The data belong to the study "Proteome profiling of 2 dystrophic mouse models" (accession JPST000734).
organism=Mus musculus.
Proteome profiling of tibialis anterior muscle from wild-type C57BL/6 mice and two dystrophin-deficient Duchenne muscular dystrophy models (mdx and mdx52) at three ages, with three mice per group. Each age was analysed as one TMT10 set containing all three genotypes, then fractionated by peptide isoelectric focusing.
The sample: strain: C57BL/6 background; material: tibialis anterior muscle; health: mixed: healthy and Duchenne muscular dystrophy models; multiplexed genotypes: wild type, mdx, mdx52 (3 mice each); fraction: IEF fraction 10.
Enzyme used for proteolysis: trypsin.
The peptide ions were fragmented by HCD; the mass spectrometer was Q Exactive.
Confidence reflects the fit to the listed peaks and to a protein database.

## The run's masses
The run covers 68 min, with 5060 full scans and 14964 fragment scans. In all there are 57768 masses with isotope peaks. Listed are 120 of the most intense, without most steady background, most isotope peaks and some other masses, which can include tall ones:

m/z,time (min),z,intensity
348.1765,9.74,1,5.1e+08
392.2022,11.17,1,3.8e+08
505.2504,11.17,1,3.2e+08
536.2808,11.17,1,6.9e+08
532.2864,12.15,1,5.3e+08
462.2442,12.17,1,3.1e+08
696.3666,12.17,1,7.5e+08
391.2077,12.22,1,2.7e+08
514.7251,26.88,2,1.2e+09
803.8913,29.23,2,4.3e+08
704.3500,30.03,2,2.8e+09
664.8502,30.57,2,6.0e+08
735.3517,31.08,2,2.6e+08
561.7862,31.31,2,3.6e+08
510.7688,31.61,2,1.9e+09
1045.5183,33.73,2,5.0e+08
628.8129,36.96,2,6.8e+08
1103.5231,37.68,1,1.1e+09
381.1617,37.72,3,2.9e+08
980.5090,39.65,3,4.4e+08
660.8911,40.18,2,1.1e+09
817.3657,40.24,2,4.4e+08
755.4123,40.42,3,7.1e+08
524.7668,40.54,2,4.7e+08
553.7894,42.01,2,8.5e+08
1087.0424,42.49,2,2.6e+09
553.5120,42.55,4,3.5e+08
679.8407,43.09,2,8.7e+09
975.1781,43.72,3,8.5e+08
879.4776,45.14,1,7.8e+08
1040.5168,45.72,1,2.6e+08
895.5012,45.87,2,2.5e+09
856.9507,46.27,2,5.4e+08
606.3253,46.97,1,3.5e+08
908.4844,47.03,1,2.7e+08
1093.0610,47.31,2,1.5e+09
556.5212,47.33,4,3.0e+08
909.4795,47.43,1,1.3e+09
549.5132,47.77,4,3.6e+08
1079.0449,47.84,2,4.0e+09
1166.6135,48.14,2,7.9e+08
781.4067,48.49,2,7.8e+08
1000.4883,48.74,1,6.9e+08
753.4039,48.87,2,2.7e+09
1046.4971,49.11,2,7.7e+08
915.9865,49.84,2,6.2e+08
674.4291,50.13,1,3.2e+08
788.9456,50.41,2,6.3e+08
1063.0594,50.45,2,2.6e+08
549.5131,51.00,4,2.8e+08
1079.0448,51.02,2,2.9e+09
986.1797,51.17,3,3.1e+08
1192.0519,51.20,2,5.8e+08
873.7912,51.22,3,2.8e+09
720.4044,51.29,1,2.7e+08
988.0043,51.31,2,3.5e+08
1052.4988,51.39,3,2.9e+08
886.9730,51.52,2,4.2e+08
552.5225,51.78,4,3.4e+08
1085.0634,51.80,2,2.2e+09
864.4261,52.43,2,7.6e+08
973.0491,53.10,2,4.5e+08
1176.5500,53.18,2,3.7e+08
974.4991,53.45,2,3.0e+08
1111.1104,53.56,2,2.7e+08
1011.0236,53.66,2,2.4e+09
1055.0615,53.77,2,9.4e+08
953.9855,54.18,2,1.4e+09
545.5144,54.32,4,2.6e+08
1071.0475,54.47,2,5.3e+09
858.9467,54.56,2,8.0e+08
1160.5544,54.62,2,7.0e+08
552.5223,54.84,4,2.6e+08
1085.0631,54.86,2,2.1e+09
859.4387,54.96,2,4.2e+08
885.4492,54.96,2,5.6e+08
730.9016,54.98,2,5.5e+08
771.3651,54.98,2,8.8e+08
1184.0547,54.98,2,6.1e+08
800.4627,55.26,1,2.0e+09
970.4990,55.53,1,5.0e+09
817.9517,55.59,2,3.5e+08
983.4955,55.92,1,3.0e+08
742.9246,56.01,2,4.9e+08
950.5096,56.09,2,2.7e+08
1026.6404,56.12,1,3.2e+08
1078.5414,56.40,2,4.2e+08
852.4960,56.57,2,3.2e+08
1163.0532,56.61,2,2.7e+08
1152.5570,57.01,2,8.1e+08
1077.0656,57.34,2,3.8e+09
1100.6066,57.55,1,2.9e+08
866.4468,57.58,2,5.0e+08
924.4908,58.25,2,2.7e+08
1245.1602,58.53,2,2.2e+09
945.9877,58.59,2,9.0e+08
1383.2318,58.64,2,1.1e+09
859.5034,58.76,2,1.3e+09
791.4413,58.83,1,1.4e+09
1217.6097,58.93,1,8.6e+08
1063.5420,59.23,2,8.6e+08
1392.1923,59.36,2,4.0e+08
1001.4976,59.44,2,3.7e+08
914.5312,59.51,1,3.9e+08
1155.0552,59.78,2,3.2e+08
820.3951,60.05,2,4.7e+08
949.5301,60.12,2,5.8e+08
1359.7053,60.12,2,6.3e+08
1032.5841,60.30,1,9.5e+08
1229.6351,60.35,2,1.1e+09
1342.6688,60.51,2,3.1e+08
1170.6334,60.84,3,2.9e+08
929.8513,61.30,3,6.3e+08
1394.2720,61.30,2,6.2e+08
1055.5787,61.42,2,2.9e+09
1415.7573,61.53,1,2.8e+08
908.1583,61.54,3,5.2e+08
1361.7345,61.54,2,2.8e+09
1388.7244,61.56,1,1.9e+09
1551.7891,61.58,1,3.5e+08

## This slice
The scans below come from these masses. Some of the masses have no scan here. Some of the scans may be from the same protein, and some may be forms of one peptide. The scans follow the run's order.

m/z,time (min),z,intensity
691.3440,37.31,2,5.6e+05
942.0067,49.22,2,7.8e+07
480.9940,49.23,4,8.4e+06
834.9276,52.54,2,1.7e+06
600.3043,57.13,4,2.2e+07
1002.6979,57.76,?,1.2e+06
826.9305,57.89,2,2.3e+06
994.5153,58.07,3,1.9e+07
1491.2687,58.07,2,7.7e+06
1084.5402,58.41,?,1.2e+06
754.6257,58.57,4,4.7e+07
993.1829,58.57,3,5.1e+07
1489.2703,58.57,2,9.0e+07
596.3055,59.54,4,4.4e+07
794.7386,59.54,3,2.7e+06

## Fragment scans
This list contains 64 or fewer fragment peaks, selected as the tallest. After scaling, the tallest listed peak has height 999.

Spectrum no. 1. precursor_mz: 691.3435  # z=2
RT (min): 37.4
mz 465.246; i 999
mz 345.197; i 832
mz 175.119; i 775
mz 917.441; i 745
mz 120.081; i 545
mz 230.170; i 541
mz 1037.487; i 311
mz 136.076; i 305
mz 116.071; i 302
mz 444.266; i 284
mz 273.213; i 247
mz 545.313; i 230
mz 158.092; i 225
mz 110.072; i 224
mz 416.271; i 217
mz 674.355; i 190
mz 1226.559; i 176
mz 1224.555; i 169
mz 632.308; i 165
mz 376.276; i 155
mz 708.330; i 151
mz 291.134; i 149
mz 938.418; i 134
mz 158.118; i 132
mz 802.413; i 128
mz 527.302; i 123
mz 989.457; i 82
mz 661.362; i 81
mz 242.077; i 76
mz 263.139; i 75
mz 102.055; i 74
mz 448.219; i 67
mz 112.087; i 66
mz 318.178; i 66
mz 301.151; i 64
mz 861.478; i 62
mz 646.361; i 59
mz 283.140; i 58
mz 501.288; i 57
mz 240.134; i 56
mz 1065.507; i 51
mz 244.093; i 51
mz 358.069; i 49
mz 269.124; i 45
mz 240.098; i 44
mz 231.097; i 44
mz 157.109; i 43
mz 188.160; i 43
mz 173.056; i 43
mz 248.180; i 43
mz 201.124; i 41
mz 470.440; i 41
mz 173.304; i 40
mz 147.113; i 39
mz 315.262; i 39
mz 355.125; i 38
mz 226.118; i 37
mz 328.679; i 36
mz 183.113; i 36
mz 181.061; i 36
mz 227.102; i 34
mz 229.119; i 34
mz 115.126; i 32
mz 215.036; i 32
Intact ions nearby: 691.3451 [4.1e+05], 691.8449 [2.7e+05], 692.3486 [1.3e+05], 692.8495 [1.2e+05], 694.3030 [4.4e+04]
Assignments: 175.119 = y1; 318.178 = y2; 465.246 = y3; 708.330 = y5; 938.418 = y7; 1037.487 = y8; 345.197 = b1; 444.266 = b2; 545.313 = b3; 674.355 = b4; 802.413 = b5; 917.441 = b6; 157.109 = y1-H2O; 158.092 = y1-NH3; 301.151 = y2-NH3; 448.219 = y3-NH3; 527.302 = b3-H2O; 416.271 = a2; 646.361 = a4; 183.113 = int(VT-H2O); 201.124 = int(VT); 231.097 = int(TE); 244.093 = int(QD); 263.139 = int(FE[+14.0157]-CO); 291.134 = int(FE[+14.0157]); 102.055 = immonium E; 112.087 = immonium R-NH3; 120.081 = immonium F; 230.170 = intact tag
Assignment: [+229.1629]-DVTEQDFE[+14.0157]R - good
Protein: Collagen alpha-6(VI) chain (Col6a6, Q8C6K9)

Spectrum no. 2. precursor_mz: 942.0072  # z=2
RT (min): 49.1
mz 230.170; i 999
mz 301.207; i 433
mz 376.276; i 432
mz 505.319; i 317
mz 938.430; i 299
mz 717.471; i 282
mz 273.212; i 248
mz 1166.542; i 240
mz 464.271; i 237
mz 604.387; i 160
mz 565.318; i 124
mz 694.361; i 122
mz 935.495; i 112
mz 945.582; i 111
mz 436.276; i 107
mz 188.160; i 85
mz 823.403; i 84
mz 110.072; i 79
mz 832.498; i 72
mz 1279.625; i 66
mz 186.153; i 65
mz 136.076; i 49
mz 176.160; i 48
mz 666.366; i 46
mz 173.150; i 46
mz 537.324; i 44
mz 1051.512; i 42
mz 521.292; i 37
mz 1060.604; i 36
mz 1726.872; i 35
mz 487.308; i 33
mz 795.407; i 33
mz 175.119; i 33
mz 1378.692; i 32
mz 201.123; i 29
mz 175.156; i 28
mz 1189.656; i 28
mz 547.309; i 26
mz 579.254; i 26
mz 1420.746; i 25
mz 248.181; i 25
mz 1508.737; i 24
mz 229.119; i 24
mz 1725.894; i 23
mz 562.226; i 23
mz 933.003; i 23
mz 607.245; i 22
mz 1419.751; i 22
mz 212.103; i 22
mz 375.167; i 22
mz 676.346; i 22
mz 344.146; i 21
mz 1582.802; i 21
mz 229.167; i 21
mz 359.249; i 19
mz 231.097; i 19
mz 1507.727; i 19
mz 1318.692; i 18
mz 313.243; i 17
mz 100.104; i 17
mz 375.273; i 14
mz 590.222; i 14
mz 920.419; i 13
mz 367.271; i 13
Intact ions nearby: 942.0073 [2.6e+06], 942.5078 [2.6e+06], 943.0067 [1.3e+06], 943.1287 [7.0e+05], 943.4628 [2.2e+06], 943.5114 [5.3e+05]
Assignments: 376.276 = y1; 505.319 = y2; 604.387 = y3; 717.471 = y4; 832.498 = y5; 945.582 = y6; 1060.604 = y7; 1189.656 = y8; 1318.692 = y9; 1419.751 = y10; 1582.802 = y11; 301.207 = b1; 464.271 = b2; 565.318 = b3; 694.361 = b4; 823.403 = b5; 938.430 = b6; 1051.512 = b7; 1166.542 = b8; 1279.625 = b9; 1378.692 = b10; 1507.727 = b11; 359.249 = y1-NH3; 487.308 = y2-H2O; 547.309 = b3-H2O; 676.346 = b4-H2O; 920.419 = b6-H2O; 273.212 = a1; 436.276 = a2; 537.324 = a3; 666.366 = a4; 795.407 = a5; 933.003 = precursor-H2O²⁺; 201.123 = int(DL-CO); 229.119 = int(DL); 231.097 = int(TE); 344.146 = int(DLD); 136.076 = immonium Y; 230.170 = intact tag; 1420.746 = y10 isotope; 1508.737 = b11 isotope
Assignment: [+229.1629]-AYTEEDLDLVEK[+229.1629] - firm
Protein: C-1-tetrahydrofolate synthase, cytoplasmic (Mthfd1, Q922D8)

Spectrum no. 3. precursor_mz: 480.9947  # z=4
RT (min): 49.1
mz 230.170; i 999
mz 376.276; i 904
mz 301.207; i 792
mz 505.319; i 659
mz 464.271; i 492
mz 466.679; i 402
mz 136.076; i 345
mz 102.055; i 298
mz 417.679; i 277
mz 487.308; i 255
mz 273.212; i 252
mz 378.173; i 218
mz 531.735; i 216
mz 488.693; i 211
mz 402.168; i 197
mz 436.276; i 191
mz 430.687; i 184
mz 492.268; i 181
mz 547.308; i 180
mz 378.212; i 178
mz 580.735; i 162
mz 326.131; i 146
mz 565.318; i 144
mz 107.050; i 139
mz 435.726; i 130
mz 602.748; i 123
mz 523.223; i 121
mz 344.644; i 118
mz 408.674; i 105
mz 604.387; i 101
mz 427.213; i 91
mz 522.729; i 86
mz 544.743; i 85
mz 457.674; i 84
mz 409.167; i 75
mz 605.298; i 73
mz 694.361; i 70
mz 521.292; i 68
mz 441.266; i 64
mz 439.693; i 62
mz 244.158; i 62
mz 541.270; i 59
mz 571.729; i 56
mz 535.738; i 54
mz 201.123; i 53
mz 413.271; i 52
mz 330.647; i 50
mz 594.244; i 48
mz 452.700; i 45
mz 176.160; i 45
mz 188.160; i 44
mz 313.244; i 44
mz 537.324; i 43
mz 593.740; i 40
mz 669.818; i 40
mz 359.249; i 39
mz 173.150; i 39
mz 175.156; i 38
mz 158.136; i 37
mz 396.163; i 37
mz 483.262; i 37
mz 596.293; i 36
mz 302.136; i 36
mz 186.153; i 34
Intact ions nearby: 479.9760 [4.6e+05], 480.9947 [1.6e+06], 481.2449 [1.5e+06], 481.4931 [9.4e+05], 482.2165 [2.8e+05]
Against scan 2, this peptide measures about 37.95 Da heavier. The peaks in common include that scan's b1, b2, b3, b4, y1, y2 and y3.
Assignments: 376.276 = y1; 505.319 = y2; 604.387 = y3; 435.726 = y5²⁺; 492.268 = y6²⁺; 301.207 = b1; 464.271 = b2; 565.318 = b3; 694.361 = b4; 359.249 = y1-NH3; 487.308 = y2-H2O; 244.158 = y2-H2O²⁺; 427.213 = y5-NH3²⁺; 483.262 = y6-H2O²⁺; 541.270 = y7-NH3²⁺; 605.298 = y8-H2O²⁺; 669.818 = y9-H2O²⁺; 547.308 = b3-H2O; 273.212 = a1; 436.276 = a2; 537.324 = a3; 102.055 = immonium E; 136.076 = immonium Y; 230.170 = intact tag
Assignment: [+229.1629]-AYTEEDLDLVEK[+229.1629] with a calcium ion in place of two protons (+37.947 Da) (unlocalised) - good
Protein: C-1-tetrahydrofolate synthase, cytoplasmic (Mthfd1, Q922D8)

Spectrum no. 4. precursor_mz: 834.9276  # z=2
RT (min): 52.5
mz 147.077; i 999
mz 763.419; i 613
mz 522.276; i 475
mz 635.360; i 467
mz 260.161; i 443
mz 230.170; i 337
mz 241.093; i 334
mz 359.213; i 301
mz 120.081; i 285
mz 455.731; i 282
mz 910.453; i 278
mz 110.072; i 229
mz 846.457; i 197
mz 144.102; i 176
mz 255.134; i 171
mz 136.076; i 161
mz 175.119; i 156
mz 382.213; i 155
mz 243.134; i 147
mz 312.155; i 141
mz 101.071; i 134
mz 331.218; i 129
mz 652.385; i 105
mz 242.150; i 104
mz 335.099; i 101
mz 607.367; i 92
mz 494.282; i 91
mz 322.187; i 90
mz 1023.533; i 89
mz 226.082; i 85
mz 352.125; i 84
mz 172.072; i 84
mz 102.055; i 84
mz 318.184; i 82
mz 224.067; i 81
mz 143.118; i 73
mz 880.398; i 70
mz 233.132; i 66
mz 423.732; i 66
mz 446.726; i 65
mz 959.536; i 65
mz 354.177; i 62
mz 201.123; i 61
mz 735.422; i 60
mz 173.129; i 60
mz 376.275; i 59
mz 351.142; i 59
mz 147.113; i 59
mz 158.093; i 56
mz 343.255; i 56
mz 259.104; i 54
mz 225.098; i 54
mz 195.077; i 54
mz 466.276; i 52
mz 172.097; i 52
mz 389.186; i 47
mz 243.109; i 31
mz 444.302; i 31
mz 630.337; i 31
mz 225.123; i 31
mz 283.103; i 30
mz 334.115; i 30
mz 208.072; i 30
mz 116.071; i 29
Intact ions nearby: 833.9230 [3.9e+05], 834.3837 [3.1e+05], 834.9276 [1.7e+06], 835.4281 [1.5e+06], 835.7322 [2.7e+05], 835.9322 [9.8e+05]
Assignments: 147.077 = y1; 260.161 = y2; 359.213 = b1; 522.276 = b2; 635.360 = b3; 763.419 = b4; 910.453 = b5; 1023.533 = b6; 242.150 = y2-H2O; 243.134 = y2-NH3; 846.457 = b5-CH4SO; 959.536 = b6-CH4SO; 331.218 = a1; 494.282 = a2; 607.367 = a3; 735.422 = a4; 172.072 = int(NG); 173.129 = int(SL-CO); 201.123 = int(SL); 241.093 = int(NGS-H2O); 243.109 = int(QN); 259.104 = int(NGS); 389.186 = int(LQM[+15.9949]); 101.071 = immonium Q; 102.055 = immonium E; 136.076 = immonium Y; 230.170 = intact tag
Assignment: [+229.1629]-EYLQM[+15.9949]LQNGSLQ - firm
Protein: Cysteine--tRNA ligase, cytoplasmic (Cars1, Q9ER72)

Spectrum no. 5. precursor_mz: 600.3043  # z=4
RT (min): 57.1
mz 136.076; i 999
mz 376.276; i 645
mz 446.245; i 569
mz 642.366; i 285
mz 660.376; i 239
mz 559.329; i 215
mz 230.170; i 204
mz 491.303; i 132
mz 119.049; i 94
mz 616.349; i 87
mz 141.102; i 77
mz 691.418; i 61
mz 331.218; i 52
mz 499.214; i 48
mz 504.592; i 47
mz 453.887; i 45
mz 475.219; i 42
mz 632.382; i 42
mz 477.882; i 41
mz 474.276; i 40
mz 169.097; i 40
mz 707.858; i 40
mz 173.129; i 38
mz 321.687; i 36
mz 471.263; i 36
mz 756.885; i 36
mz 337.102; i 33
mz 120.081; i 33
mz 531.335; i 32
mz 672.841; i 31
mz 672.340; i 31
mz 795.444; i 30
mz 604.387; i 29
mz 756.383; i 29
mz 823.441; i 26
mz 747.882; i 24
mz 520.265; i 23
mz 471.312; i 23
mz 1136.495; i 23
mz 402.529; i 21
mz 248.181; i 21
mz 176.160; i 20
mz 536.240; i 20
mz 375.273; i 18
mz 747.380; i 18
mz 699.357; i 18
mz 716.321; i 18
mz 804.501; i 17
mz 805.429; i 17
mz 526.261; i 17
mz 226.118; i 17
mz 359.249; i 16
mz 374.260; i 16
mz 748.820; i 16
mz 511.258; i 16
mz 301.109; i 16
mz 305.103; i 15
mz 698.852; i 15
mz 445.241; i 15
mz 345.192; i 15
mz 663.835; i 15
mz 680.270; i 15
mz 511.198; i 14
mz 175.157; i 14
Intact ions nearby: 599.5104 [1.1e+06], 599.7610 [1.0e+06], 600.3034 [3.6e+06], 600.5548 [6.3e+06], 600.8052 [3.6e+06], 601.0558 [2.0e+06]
Assignments: 376.276 = y1; 491.303 = y2; 604.387 = y3; 691.418 = y4; 804.501 = y5; 331.218 = b1; 446.245 = b2; 559.329 = b3; 660.376 = b4; 823.441 = b5; 359.249 = y1-NH3; 474.276 = y2-NH3; 520.265 = y7-NH3²⁺; 642.366 = b4-H2O; 805.429 = b5-H2O; 531.335 = a3; 632.382 = a4; 795.444 = a5; 141.102 = int(PA-CO); 169.097 = int(PA); 226.118 = int(PAG); 120.081 = immonium F; 136.076 = immonium Y; 230.170 = intact tag
Assignment: [+229.1629]-TDITYPAGFM[+15.9949]DVISIDK[+229.1629] with a calcium ion in place of two protons (+37.947 Da); the site is not settled - fair; [+229.1629]-TDITYP[+15.9949]AGFMDVISIDK[+229.1629] and a calcium ion in place of two protons (+37.947 Da), position not fixed by the fragments - speculative
Protein: Small ribosomal subunit protein eS4 (Rps4x, P62702)

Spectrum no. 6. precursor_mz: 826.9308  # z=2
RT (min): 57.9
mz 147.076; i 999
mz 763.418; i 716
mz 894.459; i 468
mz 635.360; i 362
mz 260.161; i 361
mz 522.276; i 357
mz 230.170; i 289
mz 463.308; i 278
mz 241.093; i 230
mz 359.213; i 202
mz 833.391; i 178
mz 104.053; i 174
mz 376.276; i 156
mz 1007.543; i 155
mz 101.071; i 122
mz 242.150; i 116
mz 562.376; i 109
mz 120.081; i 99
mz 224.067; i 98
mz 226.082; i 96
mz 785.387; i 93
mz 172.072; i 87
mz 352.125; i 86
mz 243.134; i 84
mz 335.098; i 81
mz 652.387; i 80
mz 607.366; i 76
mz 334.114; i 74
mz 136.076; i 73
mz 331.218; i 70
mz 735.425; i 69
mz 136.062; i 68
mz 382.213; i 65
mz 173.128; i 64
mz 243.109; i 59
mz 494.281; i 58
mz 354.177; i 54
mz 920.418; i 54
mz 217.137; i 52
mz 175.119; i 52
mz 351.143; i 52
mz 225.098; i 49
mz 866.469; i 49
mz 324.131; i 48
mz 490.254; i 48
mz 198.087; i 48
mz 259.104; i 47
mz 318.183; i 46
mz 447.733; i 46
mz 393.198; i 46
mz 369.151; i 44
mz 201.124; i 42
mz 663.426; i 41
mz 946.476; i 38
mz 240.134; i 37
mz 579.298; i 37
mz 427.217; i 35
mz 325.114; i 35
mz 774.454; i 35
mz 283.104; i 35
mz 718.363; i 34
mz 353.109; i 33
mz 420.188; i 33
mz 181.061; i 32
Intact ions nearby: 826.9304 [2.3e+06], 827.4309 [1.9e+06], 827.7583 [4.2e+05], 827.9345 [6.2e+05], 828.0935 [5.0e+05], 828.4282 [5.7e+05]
Against scan 4, the neutral mass is about 15.99 Da lighter. Recurring here: that scan's b1, b2, b3, b4, y1 and y2. Moved by the same mass: scan 4's b5 to 894.459, b6 to 1007.543.
Assignments: 147.076 = y1; 260.161 = y2; 359.213 = b1; 522.276 = b2; 635.360 = b3; 763.418 = b4; 894.459 = b5; 1007.543 = b6; 242.150 = y2-H2O; 243.134 = y2-NH3; 331.218 = a1; 494.281 = a2; 607.366 = a3; 735.425 = a4; 866.469 = a5; 172.072 = int(NG); 173.128 = int(SL-CO); 201.124 = int(SL); 241.093 = int(NGS-H2O); 243.109 = int(QN); 259.104 = int(NGS); 101.071 = immonium Q; 104.053 = immonium M; 136.076 = immonium Y; 230.170 = intact tag
Assignment: [+229.1629]-EYLQMLQNGSLQ - firm
Protein: Cysteine--tRNA ligase, cytoplasmic (Cars1, Q9ER72)

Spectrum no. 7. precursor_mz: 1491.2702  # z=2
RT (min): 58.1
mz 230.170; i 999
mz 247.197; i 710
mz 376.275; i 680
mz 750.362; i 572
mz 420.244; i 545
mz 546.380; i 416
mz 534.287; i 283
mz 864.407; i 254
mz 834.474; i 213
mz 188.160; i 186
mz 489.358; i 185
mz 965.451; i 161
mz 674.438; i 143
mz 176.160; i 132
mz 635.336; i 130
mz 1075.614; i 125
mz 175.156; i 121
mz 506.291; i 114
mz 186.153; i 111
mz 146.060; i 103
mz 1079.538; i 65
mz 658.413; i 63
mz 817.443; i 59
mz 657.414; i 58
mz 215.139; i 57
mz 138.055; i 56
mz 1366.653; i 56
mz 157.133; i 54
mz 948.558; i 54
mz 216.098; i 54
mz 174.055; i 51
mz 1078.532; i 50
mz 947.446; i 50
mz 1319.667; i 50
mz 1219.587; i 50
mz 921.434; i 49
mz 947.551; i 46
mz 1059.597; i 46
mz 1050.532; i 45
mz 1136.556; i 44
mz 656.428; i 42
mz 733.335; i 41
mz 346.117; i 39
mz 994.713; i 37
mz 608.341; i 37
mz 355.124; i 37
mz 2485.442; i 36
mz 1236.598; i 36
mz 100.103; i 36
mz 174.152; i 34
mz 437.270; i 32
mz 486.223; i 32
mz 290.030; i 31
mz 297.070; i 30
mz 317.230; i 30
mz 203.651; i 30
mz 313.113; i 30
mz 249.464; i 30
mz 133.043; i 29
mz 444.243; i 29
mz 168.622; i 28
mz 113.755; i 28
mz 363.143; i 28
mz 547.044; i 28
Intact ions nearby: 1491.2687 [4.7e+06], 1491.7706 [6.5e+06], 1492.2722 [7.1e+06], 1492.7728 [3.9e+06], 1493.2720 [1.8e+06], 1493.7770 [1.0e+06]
Assignments: 376.275 = y1; 489.358 = y2; 546.380 = y3; 674.438 = y4; 834.474 = y5; 947.551 = y6; 1075.614 = y7; 1319.667 = y9; 420.244 = b1; 534.287 = b2; 635.336 = b3; 750.362 = b4; 864.407 = b5; 965.451 = b6; 1078.532 = b7; 1236.598 = b9; 656.428 = y4-H2O; 657.414 = y4-NH3; 817.443 = y5-NH3; 733.335 = b4-NH3; 947.446 = b6-H2O; 1219.587 = b9-NH3; 506.291 = a2; 215.139 = int(TL); 216.098 = int(NT); 346.117 = int(C[+57.0215]QG); 133.043 = immonium C(cam); 230.170 = intact tag; 948.558 = y6 isotope; 1079.538 = b7 isotope
Assignment: [+229.1629]-W[+3.9949]NTDNTLGTEIAIEDQIC[+57.0215]QGLK[+229.1629] - good
Protein: Non-selective voltage-gated ion channel VDAC2 (Vdac2, Q60930)

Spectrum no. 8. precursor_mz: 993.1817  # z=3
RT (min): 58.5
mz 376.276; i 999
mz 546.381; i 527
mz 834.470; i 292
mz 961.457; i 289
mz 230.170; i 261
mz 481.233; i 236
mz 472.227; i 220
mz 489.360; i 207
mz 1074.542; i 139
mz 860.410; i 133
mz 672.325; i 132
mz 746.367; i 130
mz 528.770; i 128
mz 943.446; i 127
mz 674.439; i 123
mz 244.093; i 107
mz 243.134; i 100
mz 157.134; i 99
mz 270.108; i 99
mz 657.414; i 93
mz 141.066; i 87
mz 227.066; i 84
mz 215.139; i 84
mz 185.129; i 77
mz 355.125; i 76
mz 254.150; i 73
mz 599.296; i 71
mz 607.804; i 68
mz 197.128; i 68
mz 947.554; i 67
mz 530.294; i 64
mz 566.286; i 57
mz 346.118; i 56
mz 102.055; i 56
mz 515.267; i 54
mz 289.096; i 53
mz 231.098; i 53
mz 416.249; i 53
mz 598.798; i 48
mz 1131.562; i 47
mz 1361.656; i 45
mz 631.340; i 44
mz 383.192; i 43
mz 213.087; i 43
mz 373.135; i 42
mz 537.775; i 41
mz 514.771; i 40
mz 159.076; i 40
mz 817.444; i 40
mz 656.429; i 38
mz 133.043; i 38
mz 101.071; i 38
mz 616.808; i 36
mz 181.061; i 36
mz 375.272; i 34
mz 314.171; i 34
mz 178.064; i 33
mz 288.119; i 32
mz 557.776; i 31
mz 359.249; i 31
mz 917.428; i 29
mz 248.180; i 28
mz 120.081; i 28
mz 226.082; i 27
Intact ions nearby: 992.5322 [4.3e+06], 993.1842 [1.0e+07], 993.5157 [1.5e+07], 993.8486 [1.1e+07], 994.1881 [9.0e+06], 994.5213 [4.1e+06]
Compared with scan 7, this peptide measures about 4.00 Da lighter. Shared peaks include scan 7's y1, y2, y3, y4, y5 and y6. Moved by the same mass: scan 7's b1 to 416.249, b2 to 530.294, b3 to 631.340, b4 to 746.367, b5 to 860.410.
Assignments: 376.276 = y1; 489.360 = y2; 546.381 = y3; 674.439 = y4; 834.470 = y5; 947.554 = y6; 416.249 = b1; 530.294 = b2; 631.340 = b3; 746.367 = b4; 860.410 = b5; 961.457 = b6; 1074.542 = b7; 1131.562 = b8; 1361.656 = b10; 359.249 = y1-NH3; 656.429 = y4-H2O; 657.414 = y4-NH3; 817.444 = y5-NH3; 943.446 = b6-H2O; 141.066 = int(GT-H2O); 157.134 = int(IA-CO); 159.076 = int(GT); 185.129 = int(IA); 197.128 = int(TL-H2O); 213.087 = int(TE-H2O); 215.139 = int(TL); 231.098 = int(TE); 243.134 = int(EI); 244.093 = int(DQ); 270.108 = int(GTE-H2O); 288.119 = int(GTE); 289.096 = int(C[+57.0215]Q); 314.171 = int(EIA); 346.118 = int(C[+57.0215]QG); 355.125 = int(EDQ-H2O); 373.135 = int(EDQ); 101.071 = immonium Q; 102.055 = immonium E; 133.043 = immonium C(cam); 230.170 = intact tag
Assignment: [+229.1629]-WNTDNTLGTEIAIEDQIC[+57.0215]QGLK[+229.1629] - firm
Protein: Non-selective voltage-gated ion channel VDAC2 (Vdac2, Q60930)

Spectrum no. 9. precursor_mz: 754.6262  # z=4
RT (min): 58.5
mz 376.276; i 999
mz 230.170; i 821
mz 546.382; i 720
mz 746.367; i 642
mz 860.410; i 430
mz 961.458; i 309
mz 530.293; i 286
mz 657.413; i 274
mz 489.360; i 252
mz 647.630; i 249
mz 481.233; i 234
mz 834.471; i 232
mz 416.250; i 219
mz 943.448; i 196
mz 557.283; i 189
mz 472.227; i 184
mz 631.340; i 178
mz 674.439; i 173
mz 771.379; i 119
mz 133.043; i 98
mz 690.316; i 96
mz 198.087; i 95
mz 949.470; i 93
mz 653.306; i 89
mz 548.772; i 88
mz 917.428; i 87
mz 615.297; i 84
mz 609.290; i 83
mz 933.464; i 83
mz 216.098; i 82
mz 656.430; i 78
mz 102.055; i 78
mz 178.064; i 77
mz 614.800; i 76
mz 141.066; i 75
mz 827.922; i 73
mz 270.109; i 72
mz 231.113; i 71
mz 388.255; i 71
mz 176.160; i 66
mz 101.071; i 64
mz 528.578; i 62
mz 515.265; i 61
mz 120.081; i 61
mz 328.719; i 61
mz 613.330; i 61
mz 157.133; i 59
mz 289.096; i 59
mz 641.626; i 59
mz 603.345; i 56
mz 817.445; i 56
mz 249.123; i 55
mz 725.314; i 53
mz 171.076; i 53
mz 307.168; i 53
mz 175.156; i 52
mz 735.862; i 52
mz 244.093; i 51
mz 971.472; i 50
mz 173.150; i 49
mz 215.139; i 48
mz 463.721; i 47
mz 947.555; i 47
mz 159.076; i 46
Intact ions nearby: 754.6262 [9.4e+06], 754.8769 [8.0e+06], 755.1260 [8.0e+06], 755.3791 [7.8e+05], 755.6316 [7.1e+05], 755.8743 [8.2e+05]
Against scan 8, the neutral mass is about 37.95 Da heavier. Shared peaks include that scan's b5, b6, y1, y2, y3, y4, y5 and y6.
Assignments: 376.276 = y1; 489.360 = y2; 546.382 = y3; 674.439 = y4; 834.471 = y5; 947.555 = y6; 614.800 = y8²⁺; 735.862 = y10²⁺; 771.379 = y11²⁺; 827.922 = y12²⁺; 971.472 = y15²⁺; 416.250 = b1; 530.293 = b2; 631.340 = b3; 746.367 = b4; 860.410 = b5; 961.458 = b6; 656.430 = y4-H2O; 657.413 = y4-NH3; 817.445 = y5-NH3; 613.330 = b3-H2O; 943.448 = b6-H2O; 388.255 = a1; 603.345 = a3; 933.464 = a6; 141.066 = int(GT-H2O); 159.076 = int(GT); 198.087 = int(NT-H2O); 215.139 = int(TL); 216.098 = int(NT); 289.096 = int(C[+57.0215]Q); 101.071 = immonium Q; 102.055 = immonium E; 133.043 = immonium C(cam); 230.170 = intact tag; 615.297 = y8²⁺ isotope
Assignment: [+229.1629]-WNTDNTLGTEIAIEDQIC[+57.0215]QGLK[+229.1629] and a calcium ion in place of two protons (+37.947 Da), position not fixed by the fragments - good
Protein: Non-selective voltage-gated ion channel VDAC2 (Vdac2, Q60930)

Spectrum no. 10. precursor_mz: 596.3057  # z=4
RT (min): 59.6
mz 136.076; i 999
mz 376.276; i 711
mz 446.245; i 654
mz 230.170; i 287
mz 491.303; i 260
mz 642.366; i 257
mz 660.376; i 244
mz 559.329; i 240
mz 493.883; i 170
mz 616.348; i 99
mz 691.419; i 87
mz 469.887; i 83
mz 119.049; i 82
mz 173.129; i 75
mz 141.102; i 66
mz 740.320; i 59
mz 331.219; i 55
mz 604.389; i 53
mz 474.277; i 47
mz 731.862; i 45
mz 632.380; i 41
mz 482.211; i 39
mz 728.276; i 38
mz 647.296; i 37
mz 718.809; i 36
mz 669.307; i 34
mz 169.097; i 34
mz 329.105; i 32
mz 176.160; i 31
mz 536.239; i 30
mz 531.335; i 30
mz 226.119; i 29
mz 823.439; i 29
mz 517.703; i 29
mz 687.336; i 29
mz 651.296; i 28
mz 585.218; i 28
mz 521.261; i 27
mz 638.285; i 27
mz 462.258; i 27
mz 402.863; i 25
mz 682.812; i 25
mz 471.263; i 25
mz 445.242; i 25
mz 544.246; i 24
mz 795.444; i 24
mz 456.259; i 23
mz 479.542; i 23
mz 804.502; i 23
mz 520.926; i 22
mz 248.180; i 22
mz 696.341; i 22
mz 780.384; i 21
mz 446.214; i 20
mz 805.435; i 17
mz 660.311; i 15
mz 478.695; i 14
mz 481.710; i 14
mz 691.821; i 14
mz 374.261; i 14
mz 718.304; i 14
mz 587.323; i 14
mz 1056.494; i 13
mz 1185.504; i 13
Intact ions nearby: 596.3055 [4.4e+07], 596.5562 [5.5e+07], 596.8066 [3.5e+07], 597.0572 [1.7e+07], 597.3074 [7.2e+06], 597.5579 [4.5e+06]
Assignments: 376.276 = y1; 491.303 = y2; 604.389 = y3; 691.419 = y4; 804.502 = y5; 696.341 = y10²⁺; 731.862 = y11²⁺; 780.384 = y12²⁺; 331.219 = b1; 446.245 = b2; 559.329 = b3; 660.376 = b4; 823.439 = b5; 474.277 = y2-NH3; 687.336 = y10-H2O²⁺; 642.366 = b4-H2O; 805.435 = b5-H2O; 531.335 = a3; 632.380 = a4; 795.444 = a5; 141.102 = int(PA-CO); 169.097 = int(PA); 226.119 = int(PAG); 136.076 = immonium Y; 230.170 = intact tag
Assignment: [+229.1629]-TDITYPAGFMDVISIDK[+229.1629] with a calcium ion in place of two protons (+37.947 Da); the site is not settled - good
Protein: Small ribosomal subunit protein eS4 (Rps4x, P62702)

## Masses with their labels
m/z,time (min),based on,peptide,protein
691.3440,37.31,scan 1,[+229.1629]-DVTEQDFE[+14.0157]R,Col6a6
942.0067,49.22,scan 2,[+229.1629]-AYTEEDLDLVEK[+229.1629],Mthfd1
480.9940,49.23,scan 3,"[+229.1629]-AYTEEDLDLVEK[+229.1629], carrying a calcium ion in place of two protons (+37.947 Da) at an undetermined site",Mthfd1
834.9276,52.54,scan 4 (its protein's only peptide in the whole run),[+229.1629]-EYLQM[+15.9949]LQNGSLQ,Cars1 (rests on one peptide)
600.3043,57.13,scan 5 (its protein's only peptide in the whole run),"[+229.1629]-TDITYPAGFM[+15.9949]DVISIDK[+229.1629], carrying a calcium ion in place of two protons (+37.947 Da) at an undetermined site (site uncertain)",Rps4x (rests on one peptide)
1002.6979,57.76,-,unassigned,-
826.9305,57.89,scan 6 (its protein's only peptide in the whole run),[+229.1629]-EYLQMLQNGSLQ,Cars1 (rests on one peptide)
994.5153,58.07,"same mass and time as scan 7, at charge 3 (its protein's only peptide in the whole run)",[+229.1629]-W[+3.9949]NTDNTLGTEIAIEDQIC[+57.0215]QGLK[+229.1629],Vdac2 (rests on one peptide)
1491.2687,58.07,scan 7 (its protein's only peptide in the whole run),[+229.1629]-W[+3.9949]NTDNTLGTEIAIEDQIC[+57.0215]QGLK[+229.1629],Vdac2 (rests on one peptide)
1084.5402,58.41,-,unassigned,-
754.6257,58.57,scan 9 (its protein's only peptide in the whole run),[+229.1629]-WNTDNTLGTEIAIEDQIC[+57.0215]QGLK[+229.1629] with a calcium ion in place of two protons (+37.947 Da); the site is not settled,Vdac2 (rests on one peptide)
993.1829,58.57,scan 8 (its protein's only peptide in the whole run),[+229.1629]-WNTDNTLGTEIAIEDQIC[+57.0215]QGLK[+229.1629],Vdac2 (rests on one peptide)
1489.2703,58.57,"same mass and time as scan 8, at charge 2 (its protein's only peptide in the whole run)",[+229.1629]-WNTDNTLGTEIAIEDQIC[+57.0215]QGLK[+229.1629],Vdac2 (rests on one peptide)
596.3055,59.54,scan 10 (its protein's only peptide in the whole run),"[+229.1629]-TDITYPAGFMDVISIDK[+229.1629] plus a calcium ion in place of two protons (+37.947 Da), site not determined",Rps4x (rests on one peptide)
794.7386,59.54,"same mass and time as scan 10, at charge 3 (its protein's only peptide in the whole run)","[+229.1629]-TDITYPAGFMDVISIDK[+229.1629], carrying a calcium ion in place of two protons (+37.947 Da) at an undetermined site",Rps4x (rests on one peptide)